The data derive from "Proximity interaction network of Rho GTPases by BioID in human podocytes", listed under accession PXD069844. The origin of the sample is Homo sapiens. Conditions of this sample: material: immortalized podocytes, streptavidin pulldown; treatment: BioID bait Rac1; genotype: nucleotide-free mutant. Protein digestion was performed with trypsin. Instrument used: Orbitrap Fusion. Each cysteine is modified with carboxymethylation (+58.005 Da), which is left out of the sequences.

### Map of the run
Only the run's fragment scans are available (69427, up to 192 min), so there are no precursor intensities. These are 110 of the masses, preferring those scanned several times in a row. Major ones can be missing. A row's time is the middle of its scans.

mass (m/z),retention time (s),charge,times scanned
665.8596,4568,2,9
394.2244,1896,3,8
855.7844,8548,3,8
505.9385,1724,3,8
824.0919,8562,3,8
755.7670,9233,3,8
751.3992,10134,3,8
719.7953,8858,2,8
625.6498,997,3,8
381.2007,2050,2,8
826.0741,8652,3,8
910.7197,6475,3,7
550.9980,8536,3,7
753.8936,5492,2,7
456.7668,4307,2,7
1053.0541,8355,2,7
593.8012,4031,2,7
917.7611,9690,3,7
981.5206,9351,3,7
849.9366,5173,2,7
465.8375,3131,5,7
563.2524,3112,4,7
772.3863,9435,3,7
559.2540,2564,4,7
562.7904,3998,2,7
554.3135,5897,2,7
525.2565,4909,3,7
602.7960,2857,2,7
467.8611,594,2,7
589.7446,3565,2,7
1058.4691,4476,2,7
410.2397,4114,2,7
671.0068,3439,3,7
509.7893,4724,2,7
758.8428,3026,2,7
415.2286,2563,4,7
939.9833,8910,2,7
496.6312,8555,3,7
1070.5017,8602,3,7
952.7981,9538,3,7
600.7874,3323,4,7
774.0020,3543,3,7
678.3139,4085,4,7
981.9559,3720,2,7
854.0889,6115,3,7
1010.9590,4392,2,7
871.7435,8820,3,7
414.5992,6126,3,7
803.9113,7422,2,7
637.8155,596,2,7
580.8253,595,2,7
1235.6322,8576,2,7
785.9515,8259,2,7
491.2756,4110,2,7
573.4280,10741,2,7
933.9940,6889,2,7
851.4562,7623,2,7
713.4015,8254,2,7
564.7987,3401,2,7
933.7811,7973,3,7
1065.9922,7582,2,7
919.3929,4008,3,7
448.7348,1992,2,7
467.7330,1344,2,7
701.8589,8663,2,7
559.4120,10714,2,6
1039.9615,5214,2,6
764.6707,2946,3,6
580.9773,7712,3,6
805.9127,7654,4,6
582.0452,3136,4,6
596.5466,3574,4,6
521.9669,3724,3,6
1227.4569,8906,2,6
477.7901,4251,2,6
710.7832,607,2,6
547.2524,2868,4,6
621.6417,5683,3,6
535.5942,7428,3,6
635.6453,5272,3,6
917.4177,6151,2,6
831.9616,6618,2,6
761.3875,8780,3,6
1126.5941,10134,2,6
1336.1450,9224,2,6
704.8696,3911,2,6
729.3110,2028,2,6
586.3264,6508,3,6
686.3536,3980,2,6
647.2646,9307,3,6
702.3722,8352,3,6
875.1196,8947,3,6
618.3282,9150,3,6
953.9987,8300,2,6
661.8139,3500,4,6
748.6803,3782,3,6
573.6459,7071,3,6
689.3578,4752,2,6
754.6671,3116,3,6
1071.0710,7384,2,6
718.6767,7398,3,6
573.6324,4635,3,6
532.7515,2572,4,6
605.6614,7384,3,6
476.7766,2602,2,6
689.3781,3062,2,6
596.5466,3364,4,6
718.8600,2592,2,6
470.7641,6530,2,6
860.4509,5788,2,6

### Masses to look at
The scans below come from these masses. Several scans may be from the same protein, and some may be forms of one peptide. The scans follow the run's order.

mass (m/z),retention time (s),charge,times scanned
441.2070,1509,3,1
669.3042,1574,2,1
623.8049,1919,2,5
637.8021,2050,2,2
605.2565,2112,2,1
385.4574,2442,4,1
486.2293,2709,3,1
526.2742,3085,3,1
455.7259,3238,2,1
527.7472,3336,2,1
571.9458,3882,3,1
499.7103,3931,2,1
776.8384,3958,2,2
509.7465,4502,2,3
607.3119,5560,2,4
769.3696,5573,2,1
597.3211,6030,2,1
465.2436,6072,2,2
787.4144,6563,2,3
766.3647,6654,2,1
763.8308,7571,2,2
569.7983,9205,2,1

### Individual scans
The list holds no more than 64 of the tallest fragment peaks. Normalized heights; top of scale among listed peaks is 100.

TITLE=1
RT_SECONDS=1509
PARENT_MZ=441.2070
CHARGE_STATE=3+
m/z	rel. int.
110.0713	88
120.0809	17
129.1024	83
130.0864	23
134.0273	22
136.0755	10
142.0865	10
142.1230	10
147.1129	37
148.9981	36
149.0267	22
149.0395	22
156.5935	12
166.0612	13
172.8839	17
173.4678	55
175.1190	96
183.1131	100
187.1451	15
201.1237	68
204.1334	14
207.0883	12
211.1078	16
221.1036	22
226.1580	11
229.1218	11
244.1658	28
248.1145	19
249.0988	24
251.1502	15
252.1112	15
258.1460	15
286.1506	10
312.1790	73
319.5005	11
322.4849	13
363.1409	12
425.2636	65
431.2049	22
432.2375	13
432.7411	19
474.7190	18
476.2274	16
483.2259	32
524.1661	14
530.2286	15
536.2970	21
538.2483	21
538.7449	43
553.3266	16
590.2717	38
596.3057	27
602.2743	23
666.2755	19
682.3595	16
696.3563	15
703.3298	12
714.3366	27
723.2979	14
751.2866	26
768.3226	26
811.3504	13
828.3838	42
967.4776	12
Ion assignments: {"y(1)+": 175.1190, "y(2)+": 312.1790, "y(2)++": 156.5935, "y(3)+": 425.2636, "y(4)+": 553.3266, "y(5)+": 714.3366, "y(6)+": 828.3838, "y(7)++": 483.2259, "y(7)+++": 322.4849, "b(2)+": 229.1218, "y(4)-NH3+": 536.2970, "y(6)-NH3+": 811.3504, "y(7)-NH3++": 474.7190, "y(8)-NH3++": 538.7449, "b(2)-H2O+": 211.1078, "b(4)-H2O+": 476.2274, "b(5)-H2O+": 590.2717, "b(6)-H2O+": 751.2866, "a(2)+": 201.1237, "internal-LH": 251.1502, "internal-HN": 252.1112, "Imm-H": 110.0713}
Call: EVQHNCQLHR 99%
Source protein: PTB domain-containing engulfment adapter protein 1 (GULP1, Q9UBP9)

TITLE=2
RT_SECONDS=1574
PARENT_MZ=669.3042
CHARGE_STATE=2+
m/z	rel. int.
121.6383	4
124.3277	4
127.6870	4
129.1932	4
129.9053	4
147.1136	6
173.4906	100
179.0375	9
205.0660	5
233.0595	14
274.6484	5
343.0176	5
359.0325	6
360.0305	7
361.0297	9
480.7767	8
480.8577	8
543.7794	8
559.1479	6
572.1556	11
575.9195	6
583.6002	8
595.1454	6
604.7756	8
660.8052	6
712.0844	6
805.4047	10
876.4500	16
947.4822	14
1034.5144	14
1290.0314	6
Ion assignments: {"y(1)+": 147.1136, "y(8)+": 805.4047, "y(9)+": 876.4500, "y(10)+": 947.4822, "y(11)+": 1034.5144, "b(2)+": 233.0595, "a(2)+": 205.0660}
Call: CAASAAEESGAGKK 90%
Source protein: SH2 domain-containing adapter protein B (SHB, Q15464)

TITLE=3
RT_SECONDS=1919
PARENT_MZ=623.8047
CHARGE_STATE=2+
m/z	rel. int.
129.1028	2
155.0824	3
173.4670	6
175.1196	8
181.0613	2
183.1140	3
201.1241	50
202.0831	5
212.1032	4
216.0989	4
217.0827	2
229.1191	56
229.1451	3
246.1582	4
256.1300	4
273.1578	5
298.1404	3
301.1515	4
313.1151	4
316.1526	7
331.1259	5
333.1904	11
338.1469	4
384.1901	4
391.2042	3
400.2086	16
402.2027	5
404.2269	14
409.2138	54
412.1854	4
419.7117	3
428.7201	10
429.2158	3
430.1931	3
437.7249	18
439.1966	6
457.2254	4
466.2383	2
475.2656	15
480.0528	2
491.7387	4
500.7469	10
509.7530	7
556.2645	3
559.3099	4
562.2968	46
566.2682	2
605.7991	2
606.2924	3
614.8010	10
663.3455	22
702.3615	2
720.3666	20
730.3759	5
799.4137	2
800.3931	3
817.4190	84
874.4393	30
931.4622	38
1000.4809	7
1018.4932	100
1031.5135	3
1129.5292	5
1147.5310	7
Ion assignments: {"y(1)+": 175.1196, "y(2)+": 246.1582, "y(3)+": 333.1904, "y(4)+": 404.2269, "y(5)+": 475.2656, "y(6)+": 562.2968, "y(7)+": 663.3455, "y(8)+": 720.3666, "y(9)+": 817.4190, "y(9)++": 409.2138, "y(10)+": 874.4393, "y(10)++": 437.7249, "y(11)+": 931.4622, "y(11)++": 466.2383, "y(12)+": 1018.4932, "y(12)++": 509.7530, "y(13)+": 1147.5310, "b(2)+": 229.1191, "b(3)+": 316.1526, "b(5)+": 430.1931, "y(8)-H2O+": 702.3615, "y(9)-H2O+": 799.4137, "y(9)-NH3+": 800.3931, "y(9)-H2O++": 400.2086, "y(10)-H2O++": 428.7201, "y(10)-NH3++": 429.2158, "y(11)-H2O++": 457.2254, "y(12)-H2O+": 1000.4809, "y(12)-H2O++": 500.7469, "y(13)-H2O+": 1129.5292, "b(3)-H2O+": 298.1404, "b(5)-H2O+": 412.1854, "a(2)+": 201.1241, "a(5)+": 402.2027, "p-H2O++": 614.8010, "internal-GP": 155.0824, "internal-SGG": 202.0831, "internal-GGP": 212.1032, "internal-ES": 217.0827, "internal-PGT": 256.1300, "internal-AASA": 301.1515, "internal-ESGG": 331.1259}
Call: VESGGPGTSAASAR 99%
Source protein: Multiple myeloma tumor-associated protein 2 (MMTAG2, Q9BU76)

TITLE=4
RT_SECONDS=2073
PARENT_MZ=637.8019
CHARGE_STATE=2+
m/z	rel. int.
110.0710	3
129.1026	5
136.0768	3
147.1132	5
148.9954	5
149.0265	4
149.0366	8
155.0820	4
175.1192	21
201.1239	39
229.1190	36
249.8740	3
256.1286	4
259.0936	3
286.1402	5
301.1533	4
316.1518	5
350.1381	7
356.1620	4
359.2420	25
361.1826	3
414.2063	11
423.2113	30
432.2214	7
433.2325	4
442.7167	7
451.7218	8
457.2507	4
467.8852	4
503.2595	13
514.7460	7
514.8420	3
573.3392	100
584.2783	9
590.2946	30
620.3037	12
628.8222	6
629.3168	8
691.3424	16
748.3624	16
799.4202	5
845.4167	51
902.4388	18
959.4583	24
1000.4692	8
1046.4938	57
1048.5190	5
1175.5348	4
Compared with scan 3, this peptide measures about 27.99 Da heavier. Shared peaks include scan 3's b(2)+, b(3)+ and y(1)+. Shifted by that mass: scan 3's y(3)+ to 361.1826, y(4)+ to 432.2214, y(5)+ to 503.2595, y(6)+ to 590.2946, y(7)+ to 691.3424.
Ion assignments: {"y(1)+": 175.1192, "y(3)+": 361.1826, "y(4)+": 432.2214, "y(5)+": 503.2595, "y(6)+": 590.2946, "y(7)+": 691.3424, "y(8)+": 748.3624, "y(9)+": 845.4167, "y(9)++": 423.2113, "y(10)+": 902.4388, "y(10)++": 451.7218, "y(11)+": 959.4583, "y(12)+": 1046.4938, "y(13)+": 1175.5348, "b(2)+": 229.1190, "b(3)+": 316.1518, "y(4)-H2O+": 414.2063, "y(10)-H2O++": 442.7167, "y(12)-H2O++": 514.7460, "a(2)+": 201.1239, "internal-GP": 155.0820, "internal-PGT": 256.1286}
Call: VESGGPGTSAAS[Formyl]AR 85%
Source protein: Multiple myeloma tumor-associated protein 2 (MMTAG2, Q9BU76)

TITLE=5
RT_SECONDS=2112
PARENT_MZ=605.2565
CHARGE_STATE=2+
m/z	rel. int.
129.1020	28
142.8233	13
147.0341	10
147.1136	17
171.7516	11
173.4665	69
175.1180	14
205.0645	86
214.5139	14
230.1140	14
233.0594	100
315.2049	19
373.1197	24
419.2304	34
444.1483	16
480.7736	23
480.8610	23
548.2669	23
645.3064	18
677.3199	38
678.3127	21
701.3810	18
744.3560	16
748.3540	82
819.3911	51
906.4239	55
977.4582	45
Against scan 2, this peptide measures about 128.10 Da lighter. Shared peaks include that scan's b(2)+ and y(1)+. Shifted by that mass: that scan's y(8)+ to 677.3199 (y(7)+ here), y(9)+ to 748.3540 (y(8)+ here), y(10)+ to 819.3911 (y(9)+ here), y(11)+ to 906.4239 (y(10)+ here).
Ion assignments: {"y(1)+": 147.1136, "y(5)+": 419.2304, "y(6)+": 548.2669, "y(7)+": 677.3199, "y(8)+": 748.3540, "y(9)+": 819.3911, "y(10)+": 906.4239, "y(11)+": 977.4582, "b(2)+": 233.0594, "y(1)-H2O+": 129.1020, "b(4)-H2O+": 373.1197, "b(5)-H2O+": 444.1483, "a(2)+": 205.0645, "internal-AAS": 230.1140}
Call: CAASAAEESGAGK 99%
Source protein: SH2 domain-containing adapter protein B (SHB, Q15464)

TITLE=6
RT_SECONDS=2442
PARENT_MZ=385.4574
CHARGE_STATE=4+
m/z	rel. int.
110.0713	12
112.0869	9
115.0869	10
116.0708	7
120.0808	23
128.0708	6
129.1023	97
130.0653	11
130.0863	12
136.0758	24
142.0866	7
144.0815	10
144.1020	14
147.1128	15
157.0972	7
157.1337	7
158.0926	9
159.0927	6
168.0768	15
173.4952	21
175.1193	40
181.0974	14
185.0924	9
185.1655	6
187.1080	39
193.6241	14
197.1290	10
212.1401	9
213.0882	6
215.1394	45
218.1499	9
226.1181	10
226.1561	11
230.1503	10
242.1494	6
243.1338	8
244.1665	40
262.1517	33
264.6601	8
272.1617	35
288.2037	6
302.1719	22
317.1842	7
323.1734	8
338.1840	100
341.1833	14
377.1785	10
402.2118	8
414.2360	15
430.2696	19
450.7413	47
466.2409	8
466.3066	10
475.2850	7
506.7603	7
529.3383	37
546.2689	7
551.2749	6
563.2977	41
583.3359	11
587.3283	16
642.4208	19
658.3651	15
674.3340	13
Ion assignments: {"y(1)+": 175.1193, "y(2)+": 338.1840, "y(6)++": 402.2118, "y(7)++": 450.7413, "y(9)++": 563.2977, "b(2)+": 230.1503, "b(3)+": 317.1842, "b(3)++": 159.0927, "b(4)+": 414.2360, "y(1)-NH3+": 158.0926, "b(2)-H2O+": 212.1401, "b(12)-NH3++": 674.3340, "internal-PPQ": 323.1734, "internal-PRPD": 466.2409, "Imm-R-NH3": 112.0869, "Imm-Y": 136.0758}
Call: TKSPPQPPRPDYR 99%
Source protein: SH2 domain-containing adapter protein B (SHB, Q15464)

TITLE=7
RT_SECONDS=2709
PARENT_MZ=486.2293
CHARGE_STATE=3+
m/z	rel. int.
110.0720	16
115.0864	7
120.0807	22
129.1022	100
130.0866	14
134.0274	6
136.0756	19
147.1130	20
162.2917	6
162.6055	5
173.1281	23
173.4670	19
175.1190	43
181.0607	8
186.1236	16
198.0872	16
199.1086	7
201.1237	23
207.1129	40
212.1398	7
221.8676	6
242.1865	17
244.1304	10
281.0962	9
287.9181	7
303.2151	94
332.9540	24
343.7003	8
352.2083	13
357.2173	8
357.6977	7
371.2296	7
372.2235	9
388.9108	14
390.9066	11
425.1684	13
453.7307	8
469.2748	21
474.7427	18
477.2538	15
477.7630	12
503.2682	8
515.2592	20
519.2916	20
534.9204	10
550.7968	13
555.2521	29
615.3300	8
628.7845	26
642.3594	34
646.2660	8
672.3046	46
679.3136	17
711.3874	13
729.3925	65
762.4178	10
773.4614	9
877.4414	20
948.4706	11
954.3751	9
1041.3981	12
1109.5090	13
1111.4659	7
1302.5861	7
Ion assignments: {"y(1)+": 175.1190, "y(2)+": 303.2151, "y(4)+": 519.2916, "y(6)+": 762.4178, "y(7)+": 877.4414, "y(8)+": 948.4706, "y(8)++": 474.7427, "y(9)+": 1109.5090, "y(9)++": 555.2521, "y(10)++": 628.7845, "y(11)++": 672.3046, "b(2)+": 201.1237, "a(2)+": 173.1281, "Imm-F": 120.0807}
Call: ISFCADDKTDKR 99%
Source protein: PTB domain-containing engulfment adapter protein 1 (GULP1, Q9UBP9)

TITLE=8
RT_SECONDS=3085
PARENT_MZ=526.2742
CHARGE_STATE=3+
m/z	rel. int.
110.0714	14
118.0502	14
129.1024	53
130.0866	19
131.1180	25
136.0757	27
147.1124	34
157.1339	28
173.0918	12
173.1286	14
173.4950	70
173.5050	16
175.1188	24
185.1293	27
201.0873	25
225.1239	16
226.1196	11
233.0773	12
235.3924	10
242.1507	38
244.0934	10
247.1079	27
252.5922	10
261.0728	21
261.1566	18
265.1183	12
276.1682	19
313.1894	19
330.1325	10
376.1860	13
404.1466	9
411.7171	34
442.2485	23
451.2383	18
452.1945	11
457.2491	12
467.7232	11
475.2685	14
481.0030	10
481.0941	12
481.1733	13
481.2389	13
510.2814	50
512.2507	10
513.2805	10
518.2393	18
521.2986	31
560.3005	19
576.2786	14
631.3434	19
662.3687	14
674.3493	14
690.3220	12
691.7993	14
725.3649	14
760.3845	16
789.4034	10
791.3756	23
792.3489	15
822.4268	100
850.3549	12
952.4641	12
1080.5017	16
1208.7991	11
Ion assignments: {"y(1)+": 175.1188, "y(2)+": 276.1682, "y(4)+": 510.2814, "y(6)+": 725.3649, "y(7)+": 822.4268, "y(7)++": 411.7171, "y(9)+": 1080.5017, "y(10)++": 576.2786, "b(2)+": 242.1507, "b(3)+": 313.1894, "y(8)-NH3++": 467.7232, "b(2)-NH3+": 225.1239, "internal-AEE": 330.1325, "Imm-H": 110.0714}
Call: LQALAEEPSQPHTR 99%
Source protein: Rho guanine nucleotide exchange factor 16 (ARHGEF16, Q5VV41)

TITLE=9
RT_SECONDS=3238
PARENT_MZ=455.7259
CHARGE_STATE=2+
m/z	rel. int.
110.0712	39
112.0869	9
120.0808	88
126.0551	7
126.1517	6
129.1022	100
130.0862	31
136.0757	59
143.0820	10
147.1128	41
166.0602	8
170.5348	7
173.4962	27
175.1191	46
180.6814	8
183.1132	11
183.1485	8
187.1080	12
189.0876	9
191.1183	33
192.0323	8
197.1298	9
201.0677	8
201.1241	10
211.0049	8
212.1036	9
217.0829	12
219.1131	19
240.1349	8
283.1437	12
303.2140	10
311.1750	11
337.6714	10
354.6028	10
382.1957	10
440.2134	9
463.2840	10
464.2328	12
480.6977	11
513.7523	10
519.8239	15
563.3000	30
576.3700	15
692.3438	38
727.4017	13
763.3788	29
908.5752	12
Ion assignments: {"y(1)+": 175.1191, "y(2)+": 303.2140, "y(3)+": 464.2328, "y(4)+": 563.3000, "y(5)+": 692.3438, "y(6)+": 763.3788, "y(6)++": 382.1957, "b(2)+": 219.1131, "y(5)-H2O++": 337.6714, "a(2)+": 191.1183, "Imm-R-NH3": 112.0869, "Imm-F": 120.0808}
Call: FAEVCKR 99%
Source protein: Multiple myeloma tumor-associated protein 2 (MMTAG2, Q9BU76)

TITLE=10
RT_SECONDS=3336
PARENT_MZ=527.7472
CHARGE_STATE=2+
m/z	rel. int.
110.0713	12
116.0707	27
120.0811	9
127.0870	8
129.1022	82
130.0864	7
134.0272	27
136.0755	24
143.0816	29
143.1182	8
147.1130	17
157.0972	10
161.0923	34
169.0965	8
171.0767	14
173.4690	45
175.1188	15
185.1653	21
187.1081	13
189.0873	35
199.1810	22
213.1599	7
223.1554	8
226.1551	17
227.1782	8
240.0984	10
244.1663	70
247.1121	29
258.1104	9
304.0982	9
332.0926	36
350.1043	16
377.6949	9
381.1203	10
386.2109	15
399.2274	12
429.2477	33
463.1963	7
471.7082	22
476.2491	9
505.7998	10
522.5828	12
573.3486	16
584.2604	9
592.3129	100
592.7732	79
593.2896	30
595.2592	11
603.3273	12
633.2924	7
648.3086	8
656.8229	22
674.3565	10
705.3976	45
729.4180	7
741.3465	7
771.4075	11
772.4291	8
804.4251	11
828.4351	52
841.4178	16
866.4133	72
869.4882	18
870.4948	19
Ion assignments: {"y(1)+": 147.1130, "y(2)+": 244.1663, "y(5)+": 429.2477, "y(6)+": 592.3129, "y(7)+": 705.3976, "y(8)+": 866.4133, "b(2)+": 189.0873, "b(3)+": 350.1043, "y(1)-H2O+": 129.1022, "y(1)-NH3+": 130.0864, "y(2)-H2O+": 226.1551, "b(2)-H2O+": 171.0767, "b(3)-H2O+": 332.0926, "a(2)+": 161.0923, "Imm-Y": 136.0755}
Call: STCIYGGAPK 99%
Source protein: Probable ATP-dependent RNA helicase DDX5 (DDX5, P17844) (or a close relative)

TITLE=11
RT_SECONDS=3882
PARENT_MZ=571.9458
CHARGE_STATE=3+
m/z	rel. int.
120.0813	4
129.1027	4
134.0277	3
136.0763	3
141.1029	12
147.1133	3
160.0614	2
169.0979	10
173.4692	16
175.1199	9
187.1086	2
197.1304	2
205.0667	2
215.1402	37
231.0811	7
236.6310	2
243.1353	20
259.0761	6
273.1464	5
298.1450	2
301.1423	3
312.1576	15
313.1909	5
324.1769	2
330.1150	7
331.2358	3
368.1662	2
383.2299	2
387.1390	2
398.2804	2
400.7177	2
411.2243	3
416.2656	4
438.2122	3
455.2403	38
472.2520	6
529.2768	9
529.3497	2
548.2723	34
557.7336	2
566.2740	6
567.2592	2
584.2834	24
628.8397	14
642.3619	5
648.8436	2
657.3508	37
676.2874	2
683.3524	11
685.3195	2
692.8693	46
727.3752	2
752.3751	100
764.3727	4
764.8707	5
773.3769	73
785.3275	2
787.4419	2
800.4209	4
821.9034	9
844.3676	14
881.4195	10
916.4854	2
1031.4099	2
Ion assignments: {"y(1)+": 175.1199, "y(4)+": 416.2656, "y(5)+": 529.3497, "y(7)+": 787.4419, "y(8)+": 916.4854, "y(11)++": 628.8397, "y(12)++": 657.3508, "y(13)++": 692.8693, "y(14)++": 773.3769, "y(15)++": 821.9034, "y(15)+++": 548.2723, "b(2)+": 169.0979, "b(3)+": 330.1150, "b(13)++": 685.3195, "y(12)-NH3++": 648.8436, "y(14)-H2O++": 764.3727, "y(14)-NH3++": 764.8707, "a(2)+": 141.1029, "p-NH3+++": 566.2740, "internal-PCAG": 387.1390}
Call: APCAGPSREEELAAVR 99%
Source protein: Multiple myeloma tumor-associated protein 2 (MMTAG2, Q9BU76)

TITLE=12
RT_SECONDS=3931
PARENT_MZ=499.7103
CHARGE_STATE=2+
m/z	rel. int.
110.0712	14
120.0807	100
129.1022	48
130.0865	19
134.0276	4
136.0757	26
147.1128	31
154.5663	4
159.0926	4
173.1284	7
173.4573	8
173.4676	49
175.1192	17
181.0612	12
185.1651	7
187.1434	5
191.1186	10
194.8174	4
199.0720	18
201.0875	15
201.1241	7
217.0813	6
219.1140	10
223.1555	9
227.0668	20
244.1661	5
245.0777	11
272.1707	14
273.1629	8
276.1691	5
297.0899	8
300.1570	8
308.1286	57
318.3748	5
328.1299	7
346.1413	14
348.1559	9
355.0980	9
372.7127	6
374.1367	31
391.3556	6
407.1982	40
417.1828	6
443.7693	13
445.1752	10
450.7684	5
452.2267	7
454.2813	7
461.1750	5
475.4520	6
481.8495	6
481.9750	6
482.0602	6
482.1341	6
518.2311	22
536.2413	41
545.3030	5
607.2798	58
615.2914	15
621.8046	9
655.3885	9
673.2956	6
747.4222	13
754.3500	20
Ion assignments: {"y(1)+": 147.1128, "y(2)+": 308.1286, "y(3)+": 407.1982, "y(4)+": 536.2413, "y(5)+": 607.2798, "y(6)+": 754.3500, "b(2)+": 245.0777, "y(1)-H2O+": 129.1022, "y(1)-NH3+": 130.0865, "y(4)-H2O+": 518.2311, "b(2)-H2O+": 227.0668, "b(3)-H2O+": 374.1367, "b(4)-H2O+": 445.1752, "a(2)+": 217.0813, "internal-FA-CO": 191.1186, "internal-AE": 201.0875, "internal-FA": 219.1140, "internal-AEV": 300.1570, "internal-FAE": 348.1559, "internal-AEVC": 461.1750, "Imm-F": 120.0807}
Call: EDFAEVCK 99%
Source protein: Multiple myeloma tumor-associated protein 2 (MMTAG2, Q9BU76)

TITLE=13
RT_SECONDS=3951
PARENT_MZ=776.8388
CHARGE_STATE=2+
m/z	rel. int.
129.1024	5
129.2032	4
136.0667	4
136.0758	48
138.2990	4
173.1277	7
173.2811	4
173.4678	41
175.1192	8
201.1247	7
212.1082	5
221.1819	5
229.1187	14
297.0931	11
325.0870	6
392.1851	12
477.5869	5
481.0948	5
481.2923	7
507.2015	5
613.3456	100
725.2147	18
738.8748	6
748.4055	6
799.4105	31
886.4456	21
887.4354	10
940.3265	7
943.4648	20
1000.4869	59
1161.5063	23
Ion assignments: {"y(1)+": 175.1192, "y(6)+": 613.3456, "y(8)+": 799.4105, "y(9)+": 886.4456, "y(10)+": 943.4648, "y(11)+": 1000.4869, "y(12)+": 1161.5063, "b(2)+": 229.1187, "b(3)+": 392.1851, "b(9)+": 940.3265, "a(2)+": 201.1247, "internal-YC-CO": 297.0931, "internal-YC": 325.0870, "Imm-Y": 136.0758}
Call: LDYCGGSGEPGGVQR 99%
Source protein: SH2 domain-containing adapter protein B (SHB, Q15464)

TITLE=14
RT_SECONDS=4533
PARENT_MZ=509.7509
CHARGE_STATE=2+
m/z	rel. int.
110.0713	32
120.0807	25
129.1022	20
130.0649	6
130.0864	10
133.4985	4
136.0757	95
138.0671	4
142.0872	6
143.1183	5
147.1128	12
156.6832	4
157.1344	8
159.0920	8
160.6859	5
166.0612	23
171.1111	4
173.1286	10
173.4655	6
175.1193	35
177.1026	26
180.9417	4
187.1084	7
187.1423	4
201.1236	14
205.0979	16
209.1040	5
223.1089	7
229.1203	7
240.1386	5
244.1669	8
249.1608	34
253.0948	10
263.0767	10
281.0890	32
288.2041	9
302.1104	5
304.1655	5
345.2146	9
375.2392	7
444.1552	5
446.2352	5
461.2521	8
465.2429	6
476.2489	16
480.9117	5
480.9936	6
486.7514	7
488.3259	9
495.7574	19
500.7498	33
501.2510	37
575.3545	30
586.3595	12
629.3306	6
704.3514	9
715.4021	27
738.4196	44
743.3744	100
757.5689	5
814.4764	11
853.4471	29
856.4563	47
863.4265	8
Ion assignments: {"y(1)+": 175.1193, "y(2)+": 288.2041, "y(3)+": 375.2392, "y(4)+": 488.3259, "y(5)+": 575.3545, "y(6)+": 738.4196, "y(7)+": 853.4471, "b(1)+": 166.0612, "b(2)+": 281.0890, "b(3)+": 444.1552, "b(2)-H2O+": 263.0767, "a(1)+": 138.0671, "a(2)+": 253.0948, "p-H2O++": 500.7498, "Imm-H": 110.0713, "Imm-Y": 136.0757, "p-H2O++ iso1": 501.2510}
Call: [Formyl]-HDYSLSLR 90%
Source protein: SH2 domain-containing adapter protein B (SHB, Q15464)

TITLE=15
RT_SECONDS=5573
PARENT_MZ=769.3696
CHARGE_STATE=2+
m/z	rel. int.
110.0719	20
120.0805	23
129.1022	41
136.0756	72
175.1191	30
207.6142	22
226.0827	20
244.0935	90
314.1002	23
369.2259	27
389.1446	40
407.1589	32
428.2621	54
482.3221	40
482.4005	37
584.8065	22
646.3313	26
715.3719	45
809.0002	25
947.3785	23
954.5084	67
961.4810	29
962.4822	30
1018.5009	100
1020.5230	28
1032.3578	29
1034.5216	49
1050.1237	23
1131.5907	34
Ion assignments: {"y(1)+": 175.1191, "y(4)+": 428.2621, "y(6)+": 646.3313, "y(9)+": 961.4810, "y(10)+": 1018.5009, "y(11)+": 1131.5907, "b(2)+": 244.0935, "b(3)+": 407.1589, "y(10)-CH4SO+": 954.5084, "b(2)-H2O+": 226.0827, "b(3)-H2O+": 389.1446, "Imm-Y": 136.0756, "y(9)+ iso1": 962.4822}
Call: ENYLGN[Deamidated]SLM[Oxidation]APVGR 95%
Source protein: Multiple myeloma tumor-associated protein 2 (MMTAG2, Q9BU76)

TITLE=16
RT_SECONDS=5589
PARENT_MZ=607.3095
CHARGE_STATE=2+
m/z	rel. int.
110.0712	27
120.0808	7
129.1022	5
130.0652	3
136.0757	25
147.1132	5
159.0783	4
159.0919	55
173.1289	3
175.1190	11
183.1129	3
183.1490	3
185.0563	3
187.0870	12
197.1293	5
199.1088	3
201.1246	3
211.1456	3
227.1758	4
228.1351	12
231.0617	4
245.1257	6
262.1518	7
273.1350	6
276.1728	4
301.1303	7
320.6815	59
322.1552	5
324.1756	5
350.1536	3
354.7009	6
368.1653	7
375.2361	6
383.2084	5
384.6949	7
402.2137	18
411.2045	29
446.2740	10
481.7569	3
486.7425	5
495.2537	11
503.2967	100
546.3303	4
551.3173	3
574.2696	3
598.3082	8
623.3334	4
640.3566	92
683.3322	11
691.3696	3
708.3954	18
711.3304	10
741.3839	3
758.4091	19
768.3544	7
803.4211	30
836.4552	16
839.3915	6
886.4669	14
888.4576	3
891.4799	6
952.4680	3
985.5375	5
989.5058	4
Ion assignments: {"y(1)+": 175.1190, "y(2)+": 262.1518, "y(3)+": 375.2361, "y(4)+": 446.2740, "y(5)+": 503.2967, "y(6)+": 640.3566, "y(6)++": 320.6815, "y(7)+": 803.4211, "y(7)++": 402.2137, "y(8)+": 989.5058, "y(8)++": 495.2537, "b(3)+": 411.2045, "b(4)+": 574.2696, "b(5)+": 711.3304, "b(6)+": 768.3544, "b(7)+": 839.3915, "b(8)+": 952.4680, "y(2)-NH3+": 245.1257, "y(6)-NH3+": 623.3334, "y(8)-NH3++": 486.7425, "a(2)+": 197.1293, "a(3)+": 383.2084, "a(5)+": 683.3322, "p-H2O++": 598.3082, "internal-IS-CO": 173.1289, "internal-IS-H2O": 183.1129, "internal-IS": 201.1246, "internal-YH-CO": 273.1350, "internal-YH": 301.1303, "internal-WY-CO": 322.1552, "internal-WY": 350.1536, "Imm-H": 110.0712, "Imm-Y": 136.0757, "Imm-W": 159.0919}
Call: [Gln->pyro-Glu]-QIWYHGAISR 99%
Source protein: SH2 domain-containing adapter protein B (SHB, Q15464)

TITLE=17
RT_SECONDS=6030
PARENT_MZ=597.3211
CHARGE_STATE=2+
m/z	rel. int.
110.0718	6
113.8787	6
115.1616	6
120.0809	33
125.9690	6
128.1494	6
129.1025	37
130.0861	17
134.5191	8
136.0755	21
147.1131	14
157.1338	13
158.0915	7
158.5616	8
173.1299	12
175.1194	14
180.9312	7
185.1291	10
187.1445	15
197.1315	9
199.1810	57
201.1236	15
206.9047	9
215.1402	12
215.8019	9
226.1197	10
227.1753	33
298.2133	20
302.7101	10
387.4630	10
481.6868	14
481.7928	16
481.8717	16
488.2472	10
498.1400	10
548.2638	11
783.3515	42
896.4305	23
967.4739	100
Ion assignments: {"y(1)+": 175.1194, "y(6)+": 783.3515, "y(7)+": 896.4305, "y(8)+": 967.4739, "b(2)+": 227.1753, "b(3)+": 298.2133, "y(1)-NH3+": 158.0915, "a(2)+": 199.1810, "internal-IA-CO": 157.1338, "internal-IA": 185.1291, "Imm-Y": 136.0755}
Call: IIAIANYVCR 90%
Source protein: Gamma-interferon-inducible protein 16 (IFI16, Q16666)

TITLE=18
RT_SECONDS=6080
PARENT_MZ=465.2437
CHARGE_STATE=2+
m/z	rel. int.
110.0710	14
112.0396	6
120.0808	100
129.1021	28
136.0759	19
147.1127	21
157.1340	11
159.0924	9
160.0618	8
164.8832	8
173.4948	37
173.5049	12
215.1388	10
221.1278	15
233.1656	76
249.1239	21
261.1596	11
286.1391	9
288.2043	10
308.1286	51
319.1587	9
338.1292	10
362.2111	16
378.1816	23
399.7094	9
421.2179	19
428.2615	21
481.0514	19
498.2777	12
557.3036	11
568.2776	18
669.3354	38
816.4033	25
Ion assignments: {"y(1)+": 147.1127, "y(2)+": 308.1286, "y(3)+": 421.2179, "y(4)+": 568.2776, "y(5)+": 669.3354, "y(6)+": 816.4033, "b(2)+": 261.1596, "b(3)+": 362.2111, "y(1)-H2O+": 129.1021, "a(2)+": 233.1656, "internal-FT-CO": 221.1278, "internal-FT": 249.1239, "Imm-F": 120.0808}
Call: IFTFICK 99%
Source protein: PTB domain-containing engulfment adapter protein 1 (GULP1, Q9UBP9)

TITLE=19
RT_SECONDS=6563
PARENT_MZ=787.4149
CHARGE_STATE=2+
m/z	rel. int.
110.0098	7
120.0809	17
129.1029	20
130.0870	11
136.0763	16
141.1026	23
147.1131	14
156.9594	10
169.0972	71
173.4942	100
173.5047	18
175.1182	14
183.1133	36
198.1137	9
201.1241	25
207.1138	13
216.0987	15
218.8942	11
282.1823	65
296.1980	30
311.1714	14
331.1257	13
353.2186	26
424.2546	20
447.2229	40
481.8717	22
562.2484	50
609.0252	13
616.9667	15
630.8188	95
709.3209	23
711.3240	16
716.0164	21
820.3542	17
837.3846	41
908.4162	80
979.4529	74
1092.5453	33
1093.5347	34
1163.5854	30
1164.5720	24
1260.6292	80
Ion assignments: {"y(1)+": 147.1131, "y(4)+": 447.2229, "y(5)+": 562.2484, "y(6)+": 709.3209, "y(7)+": 837.3846, "y(8)+": 908.4162, "y(9)+": 979.4529, "y(10)+": 1092.5453, "y(11)+": 1163.5854, "y(12)+": 1260.6292, "y(12)++": 630.8188, "b(2)+": 201.1241, "y(1)-H2O+": 129.1029, "y(1)-NH3+": 130.0870, "y(7)-NH3+": 820.3542, "b(2)-H2O+": 183.1133, "b(3)-H2O+": 296.1980, "internal-PA-CO": 141.1026, "internal-PA": 169.0972, "internal-IPA": 282.1823, "internal-PALA": 353.2186, "internal-PALAA": 424.2546, "Imm-F": 120.0809}
Call: VTIPALAAQFN[Deamidated]GNEK 99%
Source protein: SH2 domain-containing adapter protein B (SHB, Q15464)

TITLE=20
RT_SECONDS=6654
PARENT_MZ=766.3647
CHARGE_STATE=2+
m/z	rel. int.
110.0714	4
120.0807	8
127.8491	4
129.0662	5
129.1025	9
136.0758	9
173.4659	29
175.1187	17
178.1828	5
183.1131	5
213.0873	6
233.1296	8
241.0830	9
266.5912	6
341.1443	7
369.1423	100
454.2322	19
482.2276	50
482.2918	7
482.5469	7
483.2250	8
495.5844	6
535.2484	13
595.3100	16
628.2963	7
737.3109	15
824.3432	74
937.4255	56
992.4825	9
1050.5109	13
Ion assignments: {"y(1)+": 175.1187, "y(5)+": 535.2484, "y(7)+": 737.3109, "y(8)+": 824.3432, "y(9)+": 937.4255, "y(10)+": 1050.5109, "b(2)+": 241.0830, "b(3)+": 369.1423, "b(4)+": 482.2276, "b(5)+": 595.3100, "a(2)+": 213.0873, "a(3)+": 341.1443, "a(4)+": 454.2322}
Call: [Gln->pyro-Glu]-QEQLLLSSDSASDR 99%
Source protein: Rho guanine nucleotide exchange factor 16 (ARHGEF16, Q5VV41)

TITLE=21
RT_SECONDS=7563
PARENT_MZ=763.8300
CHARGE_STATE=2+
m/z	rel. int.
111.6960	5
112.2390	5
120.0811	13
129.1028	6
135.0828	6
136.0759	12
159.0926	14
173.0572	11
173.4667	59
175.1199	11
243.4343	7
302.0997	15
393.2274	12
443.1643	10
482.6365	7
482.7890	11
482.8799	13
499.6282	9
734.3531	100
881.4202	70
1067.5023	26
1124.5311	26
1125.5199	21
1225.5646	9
Ion assignments: {"y(1)+": 175.1199, "y(3)+": 393.2274, "y(6)+": 734.3531, "y(7)+": 881.4202, "y(8)+": 1067.5023, "y(9)+": 1124.5311, "y(10)+": 1225.5646, "b(2)+": 173.0572, "b(3)+": 302.0997, "Imm-F": 120.0811, "Imm-W": 159.0926}
Call: DGETGWFPEDFAR 99%
Source protein: Rho guanine nucleotide exchange factor 16 (ARHGEF16, Q5VV41)

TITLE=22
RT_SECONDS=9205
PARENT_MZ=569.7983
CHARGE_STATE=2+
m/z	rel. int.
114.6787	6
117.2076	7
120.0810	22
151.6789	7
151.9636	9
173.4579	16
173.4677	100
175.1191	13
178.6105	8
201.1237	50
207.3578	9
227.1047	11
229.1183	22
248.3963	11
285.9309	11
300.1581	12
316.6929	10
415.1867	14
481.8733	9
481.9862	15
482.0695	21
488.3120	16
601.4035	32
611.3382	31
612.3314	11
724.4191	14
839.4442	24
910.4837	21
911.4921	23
Ion assignments: {"y(1)+": 175.1191, "y(5)+": 611.3382, "y(6)+": 724.4191, "y(7)+": 839.4442, "y(8)+": 910.4837, "b(2)+": 229.1183, "b(3)+": 300.1581, "b(4)+": 415.1867, "a(2)+": 201.1237, "Imm-F": 120.0810, "y(8)+ iso1": 911.4921}
Call: DLADIAAFFR 99%
Source protein: Triple functional domain protein (TRIO, O75962)

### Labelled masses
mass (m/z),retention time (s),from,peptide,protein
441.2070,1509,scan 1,EVQHNCQLHR,GULP1
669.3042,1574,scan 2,CAASAAEESGAGKK,SHB
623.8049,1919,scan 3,VESGGPGTSAASAR,MMTAG2
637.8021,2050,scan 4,VESGGPGTSAAS[Formyl]AR,MMTAG2
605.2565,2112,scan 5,CAASAAEESGAGK,SHB
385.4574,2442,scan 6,TKSPPQPPRPDYR,SHB
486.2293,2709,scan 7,ISFCADDKTDKR,GULP1
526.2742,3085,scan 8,LQALAEEPSQPHTR,ARHGEF16
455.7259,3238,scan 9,FAEVCKR,MMTAG2
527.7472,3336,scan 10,STCIYGGAPK,DDX5 (or a close relative)
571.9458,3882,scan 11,APCAGPSREEELAAVR,MMTAG2
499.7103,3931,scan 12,EDFAEVCK,MMTAG2
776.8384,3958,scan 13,LDYCGGSGEPGGVQR,SHB
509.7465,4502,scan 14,[Formyl]-HDYSLSLR,SHB
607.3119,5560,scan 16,[Gln->pyro-Glu]-QIWYHGAISR,SHB
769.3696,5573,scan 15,ENYLGN[Deamidated]SLM[Oxidation]APVGR,MMTAG2
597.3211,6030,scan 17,IIAIANYVCR,IFI16
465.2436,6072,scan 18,IFTFICK,GULP1
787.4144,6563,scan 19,VTIPALAAQFN[Deamidated]GNEK,SHB
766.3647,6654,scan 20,[Gln->pyro-Glu]-QEQLLLSSDSASDR,ARHGEF16
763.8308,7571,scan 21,DGETGWFPEDFAR,ARHGEF16
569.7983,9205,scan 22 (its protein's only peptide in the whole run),DLADIAAFFR,TRIO (rests on one peptide)

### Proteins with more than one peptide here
- Scans 1, 7 and 18: 3 peptides of PTB domain-containing engulfment adapter protein 1 (GULP1, Q9UBP9). These scans cover residues 88-116 of its 304 residues.
- Scans 2, 5, 6, 13, 14, 16 and 19: 7 peptides of SH2 domain-containing adapter protein B (SHB, Q15464). These scans cover residues 16-28, 112-126, 224-237, 345-359, 408-417 and 442-449 of its 509 residues.
- Scans 3, 4, 9, 11, 12 and 15: 5 peptides of Multiple myeloma tumor-associated protein 2 (MMTAG2, Q9BU76). These scans cover residues 28-41, 56-71, 97-105 and 153-166 of its 263 residues.
- Scans 8, 20 and 21: 3 peptides of Rho guanine nucleotide exchange factor 16 (ARHGEF16, Q5VV41). These scans cover residues 177-190, 595-608 and 673-685 of its 709 residues.